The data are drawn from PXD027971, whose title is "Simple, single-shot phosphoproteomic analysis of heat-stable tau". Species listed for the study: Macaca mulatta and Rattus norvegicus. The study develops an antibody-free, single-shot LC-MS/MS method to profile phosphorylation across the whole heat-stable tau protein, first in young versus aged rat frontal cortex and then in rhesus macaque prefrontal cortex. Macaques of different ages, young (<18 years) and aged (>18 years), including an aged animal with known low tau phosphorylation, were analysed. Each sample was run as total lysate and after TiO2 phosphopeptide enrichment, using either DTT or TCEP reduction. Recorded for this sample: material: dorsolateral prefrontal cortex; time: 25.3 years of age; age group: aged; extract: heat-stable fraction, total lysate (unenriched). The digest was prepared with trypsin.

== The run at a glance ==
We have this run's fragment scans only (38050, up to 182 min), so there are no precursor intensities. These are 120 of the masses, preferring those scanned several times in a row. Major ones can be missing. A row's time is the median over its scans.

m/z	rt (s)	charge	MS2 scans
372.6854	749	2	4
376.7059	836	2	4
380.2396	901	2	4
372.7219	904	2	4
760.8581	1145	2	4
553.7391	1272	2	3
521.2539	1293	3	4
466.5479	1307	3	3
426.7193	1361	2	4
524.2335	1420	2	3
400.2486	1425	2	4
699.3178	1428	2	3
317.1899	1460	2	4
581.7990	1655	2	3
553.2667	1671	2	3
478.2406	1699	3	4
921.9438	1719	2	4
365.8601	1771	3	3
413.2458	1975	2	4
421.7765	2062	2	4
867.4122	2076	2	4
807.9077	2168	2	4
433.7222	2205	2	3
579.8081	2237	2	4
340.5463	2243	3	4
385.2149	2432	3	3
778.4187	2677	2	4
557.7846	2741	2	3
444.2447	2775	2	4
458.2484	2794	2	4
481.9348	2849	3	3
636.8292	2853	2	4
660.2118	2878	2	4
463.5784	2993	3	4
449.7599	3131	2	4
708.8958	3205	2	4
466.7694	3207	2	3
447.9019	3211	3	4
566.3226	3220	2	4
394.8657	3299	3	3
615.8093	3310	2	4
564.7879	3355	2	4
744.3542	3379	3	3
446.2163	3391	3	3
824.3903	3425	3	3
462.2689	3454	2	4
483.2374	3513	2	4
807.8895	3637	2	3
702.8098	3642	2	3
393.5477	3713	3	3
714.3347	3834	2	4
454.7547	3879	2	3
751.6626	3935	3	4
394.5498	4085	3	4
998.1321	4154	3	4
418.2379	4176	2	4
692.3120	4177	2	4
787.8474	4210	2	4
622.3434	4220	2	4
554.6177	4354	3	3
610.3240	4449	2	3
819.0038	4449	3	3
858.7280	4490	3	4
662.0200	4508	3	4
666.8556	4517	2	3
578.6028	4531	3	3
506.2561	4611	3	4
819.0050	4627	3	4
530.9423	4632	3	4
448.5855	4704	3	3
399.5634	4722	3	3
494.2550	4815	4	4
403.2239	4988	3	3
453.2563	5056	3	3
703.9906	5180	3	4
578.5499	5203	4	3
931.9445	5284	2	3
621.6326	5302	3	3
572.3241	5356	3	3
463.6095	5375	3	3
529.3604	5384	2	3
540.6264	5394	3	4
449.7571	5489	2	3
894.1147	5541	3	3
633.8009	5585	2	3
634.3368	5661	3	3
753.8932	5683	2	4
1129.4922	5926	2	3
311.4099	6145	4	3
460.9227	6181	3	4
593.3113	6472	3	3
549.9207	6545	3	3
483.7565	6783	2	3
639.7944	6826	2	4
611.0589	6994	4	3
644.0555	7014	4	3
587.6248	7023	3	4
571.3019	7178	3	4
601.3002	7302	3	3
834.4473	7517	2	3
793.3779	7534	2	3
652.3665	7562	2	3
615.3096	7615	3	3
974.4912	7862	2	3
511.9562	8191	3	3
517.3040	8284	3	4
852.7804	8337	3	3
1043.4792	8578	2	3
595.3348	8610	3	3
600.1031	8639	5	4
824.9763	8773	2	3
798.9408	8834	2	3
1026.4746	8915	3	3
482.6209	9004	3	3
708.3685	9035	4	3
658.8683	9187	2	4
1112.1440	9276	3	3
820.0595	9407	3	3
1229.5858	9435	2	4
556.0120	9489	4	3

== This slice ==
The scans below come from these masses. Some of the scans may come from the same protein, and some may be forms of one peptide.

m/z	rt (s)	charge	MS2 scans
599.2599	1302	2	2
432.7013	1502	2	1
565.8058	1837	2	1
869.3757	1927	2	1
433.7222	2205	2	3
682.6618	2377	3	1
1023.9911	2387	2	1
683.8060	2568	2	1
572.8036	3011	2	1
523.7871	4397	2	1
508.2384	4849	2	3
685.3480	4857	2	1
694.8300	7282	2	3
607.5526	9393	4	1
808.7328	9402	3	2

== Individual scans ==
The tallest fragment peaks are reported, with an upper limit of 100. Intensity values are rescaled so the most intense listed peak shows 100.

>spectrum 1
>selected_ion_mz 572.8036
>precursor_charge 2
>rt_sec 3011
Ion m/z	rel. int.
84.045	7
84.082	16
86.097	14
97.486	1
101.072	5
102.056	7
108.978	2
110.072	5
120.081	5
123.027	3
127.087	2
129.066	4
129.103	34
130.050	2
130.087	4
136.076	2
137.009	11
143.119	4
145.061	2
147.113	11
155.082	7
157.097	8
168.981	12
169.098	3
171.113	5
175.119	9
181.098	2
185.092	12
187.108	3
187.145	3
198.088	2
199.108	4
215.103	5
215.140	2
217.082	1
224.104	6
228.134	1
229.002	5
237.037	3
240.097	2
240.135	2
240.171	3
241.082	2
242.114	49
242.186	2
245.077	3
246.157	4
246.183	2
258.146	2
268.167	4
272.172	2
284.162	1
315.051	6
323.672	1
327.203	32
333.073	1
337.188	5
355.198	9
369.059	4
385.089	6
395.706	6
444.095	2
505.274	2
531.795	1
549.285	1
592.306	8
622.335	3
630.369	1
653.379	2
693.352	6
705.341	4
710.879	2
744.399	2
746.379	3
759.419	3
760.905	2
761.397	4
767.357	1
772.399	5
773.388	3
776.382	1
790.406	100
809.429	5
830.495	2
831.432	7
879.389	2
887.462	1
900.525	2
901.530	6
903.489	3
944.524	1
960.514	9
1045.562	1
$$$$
Candidate: SPGLPTSTSAAR (prob. 99%)
Protein: non-specific serine/threonine protein kinase (TTBK1, F6T5I5)
Fragment assignments:
m/z 86.097: imm L/I
m/z 127.087: internal-PG-CO
m/z 143.119: internal-GL-CO
m/z 155.082: internal-PG
m/z 157.097: a2
m/z 171.113: internal-GL
m/z 175.119: y1
m/z 181.098: internal-PT-H2O
m/z 185.092: b2
m/z 199.108: internal-PT
m/z 224.104: b3-H2O
m/z 242.114: b3
m/z 246.157: y2
m/z 268.167: internal-PGL
m/z 327.203: a4
m/z 337.188: b4-H2O
m/z 355.198: b4
m/z 395.706: y8++
m/z 505.274: y5
m/z 592.306: y6
m/z 693.352: y7
m/z 772.399: y8-H2O
m/z 790.406: y8
m/z 903.489: y9
m/z 960.514: y10
Probable co-eluting peptide: VDEEPTTLSSGEAKPR (3+), giving b2 215.103, y2 272.172, y7 744.399, y8 831.432, y9 944.524, y10 1045.562

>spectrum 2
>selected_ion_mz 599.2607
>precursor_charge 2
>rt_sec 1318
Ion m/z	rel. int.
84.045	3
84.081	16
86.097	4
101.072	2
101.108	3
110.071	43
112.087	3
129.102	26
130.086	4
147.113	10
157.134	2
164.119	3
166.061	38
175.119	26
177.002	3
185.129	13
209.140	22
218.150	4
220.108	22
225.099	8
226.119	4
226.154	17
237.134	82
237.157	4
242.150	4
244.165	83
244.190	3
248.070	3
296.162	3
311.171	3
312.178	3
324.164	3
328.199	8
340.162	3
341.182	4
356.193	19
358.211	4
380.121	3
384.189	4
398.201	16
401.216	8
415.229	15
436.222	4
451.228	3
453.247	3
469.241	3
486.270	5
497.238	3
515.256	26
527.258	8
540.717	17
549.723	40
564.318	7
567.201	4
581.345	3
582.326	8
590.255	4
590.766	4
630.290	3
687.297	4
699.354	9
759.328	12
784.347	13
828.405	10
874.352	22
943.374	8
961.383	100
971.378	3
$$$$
Candidate: VHSDEDNPER (prob. 99%)
Protein: LYR motif-containing protein 9 (Lyrm9, B2RZD7, Rattus norvegicus)
Fragment assignments:
m/z 84.045: imm E-H2O
m/z 110.071: imm H
m/z 112.087: imm R-NH3
m/z 175.119: y1
m/z 209.140: a2
m/z 225.099: internal-HS
m/z 237.134: b2
m/z 324.164: b3
m/z 384.189: y3-NH3
m/z 401.216: y3
m/z 497.238: y4-H2O
m/z 515.256: y4
m/z 540.717: y9-H2O++
m/z 549.723: y9++
m/z 590.255: parent-H2O++
m/z 630.290: y5
m/z 759.328: y6
m/z 874.352: y7
m/z 943.374: y8-H2O
m/z 961.383: y8

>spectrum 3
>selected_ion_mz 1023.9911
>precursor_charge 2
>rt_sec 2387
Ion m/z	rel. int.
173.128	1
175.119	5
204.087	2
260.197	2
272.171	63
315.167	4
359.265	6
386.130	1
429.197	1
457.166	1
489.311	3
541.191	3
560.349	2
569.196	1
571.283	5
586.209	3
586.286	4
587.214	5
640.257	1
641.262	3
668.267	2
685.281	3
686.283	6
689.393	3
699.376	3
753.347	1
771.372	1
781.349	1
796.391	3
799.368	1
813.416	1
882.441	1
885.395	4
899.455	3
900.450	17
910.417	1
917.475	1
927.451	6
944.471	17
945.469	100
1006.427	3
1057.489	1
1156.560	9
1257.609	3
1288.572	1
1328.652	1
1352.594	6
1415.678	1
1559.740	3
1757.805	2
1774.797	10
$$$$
Candidate: TVNATGSSATPGSTDKPSDPR isolated at M+1 (prob. 99%)
Protein: Zinc finger CCCH domain-containing protein 4 (ZC3H4, A0A5F7Z7K5)
Fragment assignments:
m/z 173.128: a2
m/z 175.119: y1
m/z 272.171: y2
m/z 315.167: b3
m/z 571.283: y5
m/z 586.286: internal-PGSTDK
m/z 699.376: y6
m/z 771.372: b9-H2O
m/z 796.391: y7-H2O
m/z 1156.560: y11
m/z 1257.609: y12
m/z 1328.652: y13
m/z 1415.678: y14
m/z 1559.740: y16
m/z 1774.797: b19

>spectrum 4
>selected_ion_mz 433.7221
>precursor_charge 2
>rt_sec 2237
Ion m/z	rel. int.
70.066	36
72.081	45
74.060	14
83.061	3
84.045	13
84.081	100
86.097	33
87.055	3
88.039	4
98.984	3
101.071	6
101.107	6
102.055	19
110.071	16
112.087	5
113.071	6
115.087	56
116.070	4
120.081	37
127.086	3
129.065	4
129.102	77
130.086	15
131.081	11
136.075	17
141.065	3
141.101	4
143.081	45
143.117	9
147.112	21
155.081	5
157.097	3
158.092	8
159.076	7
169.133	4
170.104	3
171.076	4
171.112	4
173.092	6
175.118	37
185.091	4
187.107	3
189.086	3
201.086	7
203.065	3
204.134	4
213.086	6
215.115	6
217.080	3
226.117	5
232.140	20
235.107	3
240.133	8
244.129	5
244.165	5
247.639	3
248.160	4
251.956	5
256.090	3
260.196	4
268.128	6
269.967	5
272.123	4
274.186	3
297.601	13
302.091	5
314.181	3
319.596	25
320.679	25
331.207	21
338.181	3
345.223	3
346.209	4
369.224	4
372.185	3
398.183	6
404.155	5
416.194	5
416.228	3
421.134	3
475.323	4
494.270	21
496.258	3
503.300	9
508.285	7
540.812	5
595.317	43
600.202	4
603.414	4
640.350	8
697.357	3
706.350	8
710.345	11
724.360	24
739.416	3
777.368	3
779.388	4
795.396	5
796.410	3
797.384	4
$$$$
Candidate: AAETYGVR (prob. 99%)
Protein: Transgelin (EGK_11281, A0A8J8Y7B5)
Fragment assignments:
m/z 72.081: imm V
m/z 74.060: imm T
m/z 84.045: imm E-H2O
m/z 102.055: imm E
m/z 112.087: imm R-NH3
m/z 115.087: a2
m/z 136.075: imm Y
m/z 143.081: b2
m/z 158.092: y1-NH3
m/z 175.118: y1
m/z 244.129: a3
m/z 247.639: y4++
m/z 272.123: b3
m/z 274.186: y2
m/z 314.181: y3-NH3
m/z 331.207: y3
m/z 494.270: y4
m/z 595.317: y5
m/z 706.350: y6-H2O
m/z 724.360: y6
m/z 795.396: y7

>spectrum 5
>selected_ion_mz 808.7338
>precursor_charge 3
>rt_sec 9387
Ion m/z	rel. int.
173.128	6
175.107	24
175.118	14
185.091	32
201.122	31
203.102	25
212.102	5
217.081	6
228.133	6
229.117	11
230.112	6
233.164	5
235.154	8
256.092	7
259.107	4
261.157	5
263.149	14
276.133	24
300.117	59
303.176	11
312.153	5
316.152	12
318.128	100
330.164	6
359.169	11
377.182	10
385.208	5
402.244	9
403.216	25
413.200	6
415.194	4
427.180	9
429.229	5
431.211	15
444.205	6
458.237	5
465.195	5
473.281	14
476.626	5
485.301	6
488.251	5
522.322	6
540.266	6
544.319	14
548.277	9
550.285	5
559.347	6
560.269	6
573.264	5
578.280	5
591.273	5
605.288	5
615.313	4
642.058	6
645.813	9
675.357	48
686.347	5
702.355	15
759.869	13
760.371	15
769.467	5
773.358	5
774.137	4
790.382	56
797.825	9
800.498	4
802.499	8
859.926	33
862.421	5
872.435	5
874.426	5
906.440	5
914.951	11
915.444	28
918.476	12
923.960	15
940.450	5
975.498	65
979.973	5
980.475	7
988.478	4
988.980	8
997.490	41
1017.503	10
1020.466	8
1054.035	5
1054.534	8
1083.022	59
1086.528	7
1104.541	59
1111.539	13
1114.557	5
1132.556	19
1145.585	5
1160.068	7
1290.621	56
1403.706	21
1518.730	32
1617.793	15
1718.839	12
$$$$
Candidate: TTDIFQTVDLWEGKDMAAVQR (prob. 99%)
Protein: Transgelin (EGK_11281, A0A8J8Y7B5)
Fragment assignments:
m/z 173.128: internal-TV-CO
m/z 175.107: a2
m/z 175.118: y1
m/z 185.091: b2-H2O
m/z 201.122: internal-TV
m/z 203.102: b2
m/z 212.102: internal-QT-H2O
m/z 217.081: internal-TD
m/z 228.133: internal-VQ
m/z 229.117: internal-DI
m/z 230.112: internal-QT
m/z 233.164: internal-IF-CO
m/z 261.157: internal-IF
m/z 276.133: internal-FQ
m/z 300.117: b3-H2O
m/z 303.176: y2
m/z 312.153: internal-TDI-H2O
m/z 318.128: b3
m/z 330.164: internal-TDI
m/z 359.169: internal-FQT-H2O
m/z 377.182: internal-FQT
m/z 402.244: y3
m/z 403.216: a4
m/z 413.200: b4-H2O
m/z 415.194: internal-DLW
m/z 429.229: internal-TVDL
m/z 431.211: b4
m/z 444.205: internal-QTVD
m/z 473.281: y4
m/z 488.251: y9++
m/z 544.319: y5
m/z 550.285: a5
m/z 560.269: b5-H2O
m/z 578.280: b5
m/z 645.813: y11++
m/z 675.357: y6
m/z 702.355: y12++
m/z 759.869: y13++
m/z 760.371: y13++ M+1
m/z 773.358: y7-NH3
m/z 790.382: y7
m/z 859.926: y15++
m/z 914.951: y16-H2O++
m/z 915.444: y16-NH3++
m/z 918.476: y8
m/z 923.960: y16++
m/z 975.498: y9
m/z 988.478: y17-H2O++
m/z 988.980: y17-NH3++
m/z 997.490: y17++
m/z 1054.035: y18++
m/z 1054.534: y18++ M+1
m/z 1086.528: y10-H2O
m/z 1104.541: y10
m/z 1111.539: y19++
m/z 1290.621: y11
m/z 1403.706: y12
m/z 1518.730: y13
m/z 1617.793: y14
m/z 1718.839: y15

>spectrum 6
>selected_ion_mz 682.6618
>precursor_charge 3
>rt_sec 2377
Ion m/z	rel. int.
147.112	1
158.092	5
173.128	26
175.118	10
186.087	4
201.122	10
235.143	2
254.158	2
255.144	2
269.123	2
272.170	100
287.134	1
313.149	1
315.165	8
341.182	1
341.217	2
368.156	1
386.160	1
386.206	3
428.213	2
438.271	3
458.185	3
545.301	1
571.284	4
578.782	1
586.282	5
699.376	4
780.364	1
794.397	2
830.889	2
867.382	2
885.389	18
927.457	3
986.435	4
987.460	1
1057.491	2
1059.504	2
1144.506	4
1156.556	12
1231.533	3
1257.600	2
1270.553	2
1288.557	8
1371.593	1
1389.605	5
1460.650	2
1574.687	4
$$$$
Candidate: TVNATGSSATPGSTDKPSDPR (prob. 99%)
Protein: Zinc finger CCCH domain-containing protein 4 (ZC3H4, A0A5F7Z7K5)
Fragment assignments:
m/z 158.092: y1-NH3
m/z 173.128: a2
m/z 175.118: y1
m/z 186.087: internal-NA
m/z 201.122: b2
m/z 254.158: y2-H2O
m/z 255.144: y2-NH3
m/z 269.123: internal-NAT-H2O
m/z 272.170: y2
m/z 287.134: internal-NAT
m/z 315.165: b3
m/z 341.182: internal-DKP
m/z 386.206: b4
m/z 428.213: internal-DKPS
m/z 458.185: internal-PGSTD
m/z 571.284: y5
m/z 578.782: y11++
m/z 586.282: internal-PGSTDK
m/z 699.376: y6
m/z 780.364: y16++
m/z 830.889: y17++
m/z 1059.504: y10
m/z 1156.556: y11
m/z 1257.600: y12

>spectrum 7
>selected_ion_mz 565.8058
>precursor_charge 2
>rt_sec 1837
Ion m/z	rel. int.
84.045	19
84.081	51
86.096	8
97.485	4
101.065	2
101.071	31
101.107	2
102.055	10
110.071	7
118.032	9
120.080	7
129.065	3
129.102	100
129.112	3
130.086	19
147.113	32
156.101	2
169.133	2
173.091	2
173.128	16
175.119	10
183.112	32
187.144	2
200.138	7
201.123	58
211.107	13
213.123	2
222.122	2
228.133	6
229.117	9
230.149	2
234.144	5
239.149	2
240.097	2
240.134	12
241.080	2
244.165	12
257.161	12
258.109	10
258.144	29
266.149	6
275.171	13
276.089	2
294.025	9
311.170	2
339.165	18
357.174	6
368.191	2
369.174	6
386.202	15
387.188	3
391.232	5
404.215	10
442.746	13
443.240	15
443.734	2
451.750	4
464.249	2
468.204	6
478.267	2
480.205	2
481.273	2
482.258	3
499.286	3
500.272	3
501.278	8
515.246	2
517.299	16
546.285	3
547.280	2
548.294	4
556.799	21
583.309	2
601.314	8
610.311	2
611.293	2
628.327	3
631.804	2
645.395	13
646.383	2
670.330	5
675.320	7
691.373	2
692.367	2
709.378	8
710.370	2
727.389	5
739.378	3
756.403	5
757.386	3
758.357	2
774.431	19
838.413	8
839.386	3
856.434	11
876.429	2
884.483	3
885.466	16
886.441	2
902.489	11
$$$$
Candidate: EVQEKIEQK (prob. 99%)
Protein: Transgelin (EGK_11281, A0A8J8Y7B5)
Fragment assignments:
m/z 84.045: imm E-H2O
m/z 84.081: imm K-NH3
m/z 86.096: imm L/I
m/z 101.071: imm Q
m/z 101.107: imm K
m/z 102.055: a1
m/z 129.102: y1-H2O
m/z 130.086: y1-NH3
m/z 147.113: y1
m/z 200.138: internal-VQ-CO
m/z 201.123: a2
m/z 211.107: b2-H2O
m/z 228.133: internal-VQ
m/z 229.117: b2
m/z 240.097: internal-QE-H2O
m/z 257.161: y2-H2O
m/z 258.109: internal-QE
m/z 258.144: y2-NH3
m/z 275.171: y2
m/z 339.165: b3-H2O
m/z 357.174: b3
m/z 386.202: y3-H2O
m/z 387.188: y3-NH3
m/z 404.215: y3
m/z 442.746: y7-H2O++
m/z 443.240: y7-NH3++
m/z 451.750: y7++
m/z 468.204: b4-H2O
m/z 499.286: y4-H2O
m/z 500.272: y4-NH3
m/z 501.278: y8++
m/z 517.299: y4
m/z 556.799: parent-H2O++
m/z 645.395: y5
m/z 709.378: b6-H2O
m/z 710.370: b6-NH3
m/z 727.389: b6
m/z 774.431: y6
m/z 838.413: b7-H2O
m/z 856.434: b7
m/z 884.483: y7-H2O
m/z 885.466: y7-NH3
m/z 902.489: y7

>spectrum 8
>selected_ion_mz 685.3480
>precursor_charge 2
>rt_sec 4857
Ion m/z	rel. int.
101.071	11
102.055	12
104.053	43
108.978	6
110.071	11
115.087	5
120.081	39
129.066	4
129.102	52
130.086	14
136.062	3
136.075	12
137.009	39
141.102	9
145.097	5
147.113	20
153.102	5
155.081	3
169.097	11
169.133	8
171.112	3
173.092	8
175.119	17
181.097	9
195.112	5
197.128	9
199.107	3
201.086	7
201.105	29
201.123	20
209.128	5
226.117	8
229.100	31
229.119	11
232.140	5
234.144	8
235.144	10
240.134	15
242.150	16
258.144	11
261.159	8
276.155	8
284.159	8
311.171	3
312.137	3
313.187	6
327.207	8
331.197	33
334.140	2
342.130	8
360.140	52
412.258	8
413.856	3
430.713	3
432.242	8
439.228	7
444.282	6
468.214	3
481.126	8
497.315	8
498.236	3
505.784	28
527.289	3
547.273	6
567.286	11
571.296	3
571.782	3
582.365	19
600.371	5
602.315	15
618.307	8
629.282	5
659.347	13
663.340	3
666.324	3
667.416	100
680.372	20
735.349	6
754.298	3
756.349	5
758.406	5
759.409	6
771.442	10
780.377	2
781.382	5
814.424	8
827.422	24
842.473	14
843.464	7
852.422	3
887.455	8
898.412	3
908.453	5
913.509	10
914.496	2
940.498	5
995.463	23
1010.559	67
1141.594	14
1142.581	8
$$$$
Candidate: MPMPAAAQQLPSK (prob. 90%)
Protein: non-specific serine/threonine protein kinase (TTBK1, F6T5I5)
Fragment assignments:
m/z 101.071: imm Q
m/z 104.053: imm M
m/z 129.102: y1-H2O
m/z 130.086: y1-NH3
m/z 147.113: y1
m/z 201.105: a2
m/z 229.100: b2
m/z 234.144: y2
m/z 240.134: internal-PAA
m/z 311.171: internal-PAAA
m/z 313.187: y3-H2O
m/z 331.197: y3
m/z 342.130: b3-H2O
m/z 360.140: b3
m/z 439.228: internal-PAAAQ
m/z 444.282: y4
m/z 505.784: y10++
m/z 567.286: internal-PAAAQQ
m/z 842.473: y8
m/z 913.509: y9
m/z 1010.559: y10
m/z 1141.594: y11

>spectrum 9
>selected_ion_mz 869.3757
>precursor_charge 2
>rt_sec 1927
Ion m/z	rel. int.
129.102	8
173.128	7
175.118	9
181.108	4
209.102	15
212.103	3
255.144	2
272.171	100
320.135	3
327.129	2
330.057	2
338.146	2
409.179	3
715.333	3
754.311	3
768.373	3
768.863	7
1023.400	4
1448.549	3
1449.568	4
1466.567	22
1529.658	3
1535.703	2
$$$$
Candidate: HAEASGGSGPGDSGPSDPR (prob. 90%)
Protein: Zinc finger CCCH domain-containing protein 4 (ZC3H4, A0A5F7Z7K5)
Fragment assignments:
m/z 175.118: y1
m/z 181.108: a2
m/z 209.102: b2
m/z 212.103: internal-GPG
m/z 255.144: y2-NH3
m/z 272.171: y2
m/z 320.135: b3-H2O
m/z 327.129: internal-GPGD
m/z 338.146: b3
m/z 409.179: b4
m/z 715.333: y7
m/z 754.311: b9
m/z 1023.400: b12
m/z 1448.549: b17-H2O
m/z 1466.567: b17
m/z 1529.658: y17

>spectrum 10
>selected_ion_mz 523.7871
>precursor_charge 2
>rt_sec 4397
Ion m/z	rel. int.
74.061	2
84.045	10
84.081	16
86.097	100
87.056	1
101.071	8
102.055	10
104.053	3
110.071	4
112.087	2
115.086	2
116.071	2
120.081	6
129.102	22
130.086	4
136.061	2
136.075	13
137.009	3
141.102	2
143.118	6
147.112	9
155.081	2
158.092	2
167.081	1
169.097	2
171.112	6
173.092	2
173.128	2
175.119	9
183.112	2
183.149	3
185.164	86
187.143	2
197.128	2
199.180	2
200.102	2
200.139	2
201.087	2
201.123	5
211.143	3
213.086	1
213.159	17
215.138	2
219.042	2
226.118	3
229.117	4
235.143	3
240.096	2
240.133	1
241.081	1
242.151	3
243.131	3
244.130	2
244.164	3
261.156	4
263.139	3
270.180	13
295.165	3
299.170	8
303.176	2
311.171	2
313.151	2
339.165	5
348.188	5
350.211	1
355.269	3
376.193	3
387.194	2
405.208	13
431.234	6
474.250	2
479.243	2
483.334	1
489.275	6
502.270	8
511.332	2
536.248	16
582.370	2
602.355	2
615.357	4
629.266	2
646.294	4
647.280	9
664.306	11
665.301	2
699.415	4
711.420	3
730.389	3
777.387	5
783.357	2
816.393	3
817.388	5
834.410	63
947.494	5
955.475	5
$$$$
Candidate: VIGLQMGSNK (prob. 99%)
Protein: Transgelin (EGK_11281, A0A8J8Y7B5)
Fragment assignments:
m/z 84.045: imm Q-NH3
m/z 84.081: imm K-NH3
m/z 86.097: imm L/I
m/z 87.056: imm N
m/z 101.071: imm Q
m/z 104.053: imm M
m/z 129.102: y1-H2O
m/z 130.086: y1-NH3
m/z 143.118: internal-IG-CO
m/z 147.112: y1
m/z 171.112: internal-IG
m/z 185.164: a2
m/z 213.159: b2
m/z 242.151: internal-LQ
m/z 244.130: y2-NH3
m/z 261.156: y2
m/z 270.180: b3
m/z 299.170: internal-GLQ
m/z 348.188: y3
m/z 387.194: y4-H2O
m/z 405.208: y4
m/z 474.250: y9++
m/z 536.248: y5
m/z 646.294: y6-H2O
m/z 647.280: y6-NH3
m/z 664.306: y6
m/z 777.387: y7
m/z 816.393: y8-H2O
m/z 817.388: y8-NH3
m/z 834.410: y8
m/z 947.494: y9

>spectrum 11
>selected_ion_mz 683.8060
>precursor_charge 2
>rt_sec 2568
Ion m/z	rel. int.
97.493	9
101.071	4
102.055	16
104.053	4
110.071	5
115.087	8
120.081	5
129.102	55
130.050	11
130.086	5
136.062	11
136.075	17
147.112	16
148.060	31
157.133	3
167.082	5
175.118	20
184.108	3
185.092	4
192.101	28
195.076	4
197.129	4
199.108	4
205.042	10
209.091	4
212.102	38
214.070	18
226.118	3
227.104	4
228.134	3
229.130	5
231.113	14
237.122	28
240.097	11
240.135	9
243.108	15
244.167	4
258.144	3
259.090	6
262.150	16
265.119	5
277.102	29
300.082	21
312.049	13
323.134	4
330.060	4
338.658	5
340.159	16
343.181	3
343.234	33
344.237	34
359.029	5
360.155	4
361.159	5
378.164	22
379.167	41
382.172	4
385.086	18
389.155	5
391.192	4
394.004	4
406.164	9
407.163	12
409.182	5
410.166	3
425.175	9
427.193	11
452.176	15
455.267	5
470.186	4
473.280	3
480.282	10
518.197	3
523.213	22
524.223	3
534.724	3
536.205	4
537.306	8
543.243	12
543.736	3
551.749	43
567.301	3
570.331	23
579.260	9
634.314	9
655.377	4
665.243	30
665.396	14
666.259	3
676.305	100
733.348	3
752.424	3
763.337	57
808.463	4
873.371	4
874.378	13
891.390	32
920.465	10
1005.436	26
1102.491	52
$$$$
Candidate: YTPNQSPGMESR (prob. 99%)
Protein: G protein-regulated inducer of neurite outgrowth 1 (GPRIN1, H9FPJ5)
Fragment assignments:
m/z 101.071: imm Q
m/z 102.055: imm E
m/z 104.053: imm M
m/z 136.075: imm Y
m/z 175.118: y1
m/z 237.122: a2
m/z 262.150: y2
m/z 265.119: b2
m/z 338.658: y6++
m/z 340.159: internal-PNQ
m/z 382.172: y7++
m/z 391.192: y3
m/z 427.193: internal-PNQS
m/z 551.749: y10++
m/z 676.305: y6
m/z 763.337: y7
m/z 891.390: y8
m/z 1005.436: y9
m/z 1102.491: y10

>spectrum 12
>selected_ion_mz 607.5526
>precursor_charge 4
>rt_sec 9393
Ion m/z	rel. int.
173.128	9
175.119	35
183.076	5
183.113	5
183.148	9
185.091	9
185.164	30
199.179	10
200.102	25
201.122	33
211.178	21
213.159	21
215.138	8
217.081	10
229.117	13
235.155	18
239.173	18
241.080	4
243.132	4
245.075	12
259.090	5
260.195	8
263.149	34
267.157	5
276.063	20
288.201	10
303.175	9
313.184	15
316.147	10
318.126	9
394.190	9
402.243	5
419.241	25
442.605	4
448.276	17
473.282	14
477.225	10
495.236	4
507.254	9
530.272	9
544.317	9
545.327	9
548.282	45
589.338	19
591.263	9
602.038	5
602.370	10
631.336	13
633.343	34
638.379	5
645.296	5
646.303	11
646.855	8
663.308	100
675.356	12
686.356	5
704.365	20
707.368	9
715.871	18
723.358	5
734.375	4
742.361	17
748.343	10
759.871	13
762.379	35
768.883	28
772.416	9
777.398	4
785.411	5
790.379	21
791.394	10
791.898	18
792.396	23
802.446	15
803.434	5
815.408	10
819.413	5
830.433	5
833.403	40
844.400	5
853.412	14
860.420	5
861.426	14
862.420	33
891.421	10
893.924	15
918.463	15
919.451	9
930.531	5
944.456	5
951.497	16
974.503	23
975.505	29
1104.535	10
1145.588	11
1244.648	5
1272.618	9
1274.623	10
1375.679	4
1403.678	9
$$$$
Candidate: TTDIFQTVDLWEGKDMAAVQR isolated at M+3 (prob. 85%)
Protein: Transgelin (EGK_11281, A0A8J8Y7B5)
Fragment assignments:
m/z 175.119: y1
m/z 185.091: b2-H2O
m/z 303.175: y2
m/z 318.126: b3
m/z 402.243: y3
m/z 473.282: y4
m/z 544.317: y5
m/z 675.356: y6
m/z 759.871: y13++
m/z 790.379: y7
m/z 918.463: y8
m/z 975.505: y9
m/z 1104.535: y10
m/z 1272.618: y11-H2O
m/z 1403.678: y12

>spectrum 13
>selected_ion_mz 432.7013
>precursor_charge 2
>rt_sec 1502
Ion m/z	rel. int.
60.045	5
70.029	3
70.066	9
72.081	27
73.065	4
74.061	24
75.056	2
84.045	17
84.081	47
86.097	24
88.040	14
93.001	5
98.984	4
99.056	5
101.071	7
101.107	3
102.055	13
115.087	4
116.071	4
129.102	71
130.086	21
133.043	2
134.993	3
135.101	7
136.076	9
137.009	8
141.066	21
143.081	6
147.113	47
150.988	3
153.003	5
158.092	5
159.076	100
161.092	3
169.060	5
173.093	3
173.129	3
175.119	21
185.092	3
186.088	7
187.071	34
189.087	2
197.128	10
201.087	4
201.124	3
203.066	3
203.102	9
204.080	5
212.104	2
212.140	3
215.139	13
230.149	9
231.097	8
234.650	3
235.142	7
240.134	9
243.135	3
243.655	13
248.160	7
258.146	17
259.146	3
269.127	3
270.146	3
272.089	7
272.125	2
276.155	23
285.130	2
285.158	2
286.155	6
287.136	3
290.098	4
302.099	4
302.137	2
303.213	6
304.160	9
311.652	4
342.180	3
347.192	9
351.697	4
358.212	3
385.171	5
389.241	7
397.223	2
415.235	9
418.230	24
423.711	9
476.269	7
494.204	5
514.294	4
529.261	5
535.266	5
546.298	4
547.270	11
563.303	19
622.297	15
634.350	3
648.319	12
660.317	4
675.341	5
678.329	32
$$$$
Candidate: DADSSIEK (prob. 99%)
Protein: Protachykinin-1 (Tac1, P06767, Rattus norvegicus)
Fragment assignments:
m/z 60.045: imm S
m/z 84.045: imm E-H2O
m/z 84.081: imm K-NH3
m/z 86.097: imm L/I
m/z 88.040: a1
m/z 101.107: imm K
m/z 102.055: imm E
m/z 129.102: y1-H2O
m/z 130.086: y1-NH3
m/z 147.113: y1
m/z 159.076: a2
m/z 169.060: b2-H2O
m/z 187.071: b2
m/z 258.146: y2-H2O
m/z 272.089: internal-DSS-H2O
m/z 276.155: y2
m/z 290.098: internal-DSS
m/z 302.099: b3
m/z 389.241: y3
m/z 476.269: y4
m/z 563.303: y5
m/z 660.317: y6-H2O
m/z 678.329: y6

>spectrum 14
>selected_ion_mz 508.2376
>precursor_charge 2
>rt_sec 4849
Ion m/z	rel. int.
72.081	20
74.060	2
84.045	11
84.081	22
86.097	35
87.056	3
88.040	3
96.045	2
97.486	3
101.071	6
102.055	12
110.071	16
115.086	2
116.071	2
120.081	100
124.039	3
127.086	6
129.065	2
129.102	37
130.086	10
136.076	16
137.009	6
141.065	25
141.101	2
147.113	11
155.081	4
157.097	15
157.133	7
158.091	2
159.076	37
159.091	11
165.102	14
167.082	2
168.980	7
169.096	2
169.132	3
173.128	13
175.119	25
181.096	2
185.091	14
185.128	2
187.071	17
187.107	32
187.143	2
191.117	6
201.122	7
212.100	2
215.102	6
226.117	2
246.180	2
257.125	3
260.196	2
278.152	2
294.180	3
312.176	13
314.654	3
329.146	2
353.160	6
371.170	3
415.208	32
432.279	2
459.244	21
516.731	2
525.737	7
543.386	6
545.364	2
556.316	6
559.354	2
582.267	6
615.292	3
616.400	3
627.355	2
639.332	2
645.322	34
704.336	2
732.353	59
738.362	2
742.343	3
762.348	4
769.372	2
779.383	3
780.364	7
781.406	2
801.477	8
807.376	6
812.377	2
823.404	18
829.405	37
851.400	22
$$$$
Candidate: GEPSWFHR (prob. 90%)
Protein: Transgelin (EGK_11281, A0A8J8Y7B5)
Fragment assignments:
m/z 84.045: imm E-H2O
m/z 102.055: imm E
m/z 110.071: imm H
m/z 120.081: imm F
m/z 157.097: internal-PS-CO
m/z 158.091: y1-NH3
m/z 159.076: a2
m/z 159.091: imm W
m/z 167.082: internal-PS-H2O
m/z 175.119: y1
m/z 185.091: internal-PS
m/z 187.071: b2
m/z 312.176: y2
m/z 314.654: y4-NH3++
m/z 353.160: internal-PSW-H2O
m/z 371.170: internal-PSW
m/z 415.208: y6++
m/z 459.244: y3
m/z 645.322: y4
m/z 732.353: y5
m/z 812.377: y6-NH3
m/z 829.405: y6

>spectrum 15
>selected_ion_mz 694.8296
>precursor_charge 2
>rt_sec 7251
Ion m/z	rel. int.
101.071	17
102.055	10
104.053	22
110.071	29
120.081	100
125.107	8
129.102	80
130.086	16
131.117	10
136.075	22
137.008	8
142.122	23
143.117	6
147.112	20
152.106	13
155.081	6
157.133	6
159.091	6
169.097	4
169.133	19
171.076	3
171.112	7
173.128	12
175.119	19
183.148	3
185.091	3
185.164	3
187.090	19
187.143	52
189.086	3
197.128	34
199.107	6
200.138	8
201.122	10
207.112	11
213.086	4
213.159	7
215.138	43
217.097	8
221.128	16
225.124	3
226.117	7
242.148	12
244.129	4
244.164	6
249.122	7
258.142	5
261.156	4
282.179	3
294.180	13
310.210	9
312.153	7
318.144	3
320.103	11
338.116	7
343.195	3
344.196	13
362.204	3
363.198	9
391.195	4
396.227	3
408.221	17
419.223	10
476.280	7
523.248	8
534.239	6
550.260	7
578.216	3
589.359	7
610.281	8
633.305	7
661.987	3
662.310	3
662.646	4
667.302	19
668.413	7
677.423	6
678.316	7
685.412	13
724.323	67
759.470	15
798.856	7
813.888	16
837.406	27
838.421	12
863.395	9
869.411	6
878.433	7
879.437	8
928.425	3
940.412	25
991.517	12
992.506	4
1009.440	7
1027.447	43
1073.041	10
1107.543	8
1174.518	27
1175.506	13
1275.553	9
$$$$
Candidate: no reliable match

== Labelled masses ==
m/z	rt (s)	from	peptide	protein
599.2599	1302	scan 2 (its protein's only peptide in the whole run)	VHSDEDNPER	Lyrm9 (rests on one peptide)
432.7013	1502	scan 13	DADSSIEK	Tac1
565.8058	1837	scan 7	EVQEKIEQK	Transgelin (A0A8J8Y7B5)
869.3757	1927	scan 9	HAEASGGSGPGDSGPSDPR	ZC3H4
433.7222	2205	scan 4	AAETYGVR	Transgelin (A0A8J8Y7B5)
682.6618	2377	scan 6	TVNATGSSATPGSTDKPSDPR	ZC3H4
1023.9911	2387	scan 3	TVNATGSSATPGSTDKPSDPR isolated at M+1	ZC3H4
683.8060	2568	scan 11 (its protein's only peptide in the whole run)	YTPNQSPGMESR	GPRIN1 (rests on one peptide)
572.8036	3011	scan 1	SPGLPTSTSAAR	TTBK1
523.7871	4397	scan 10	VIGLQMGSNK	Transgelin (A0A8J8Y7B5)
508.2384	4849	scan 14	GEPSWFHR	Transgelin (A0A8J8Y7B5)
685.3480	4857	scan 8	MPMPAAAQQLPSK	TTBK1
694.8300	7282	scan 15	unknown	-
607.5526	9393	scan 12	TTDIFQTVDLWEGKDMAAVQR isolated at M+3	Transgelin (A0A8J8Y7B5)
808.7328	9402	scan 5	TTDIFQTVDLWEGKDMAAVQR	Transgelin (A0A8J8Y7B5)

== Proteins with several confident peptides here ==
- Scans 1 and 8: 2 peptides of non-specific serine/threonine protein kinase (TTBK1, F6T5I5). These scans cover residues 1276-1288 and 1344-1355 of its 1433 residues.
- Scans 3, 6 and 9: 2 peptides of Zinc finger CCCH domain-containing protein 4 (ZC3H4, A0A5F7Z7K5). These scans cover residues 880-898 and 1059-1079 of its 1310 residues.
- Scans 4, 5, 7, 10, 12 and 14: 5 peptides of Transgelin (EGK_11281, A0A8J8Y7B5). These scans cover residues 13-21, 99-127, 146-153 and 173-182 of its 199 residues.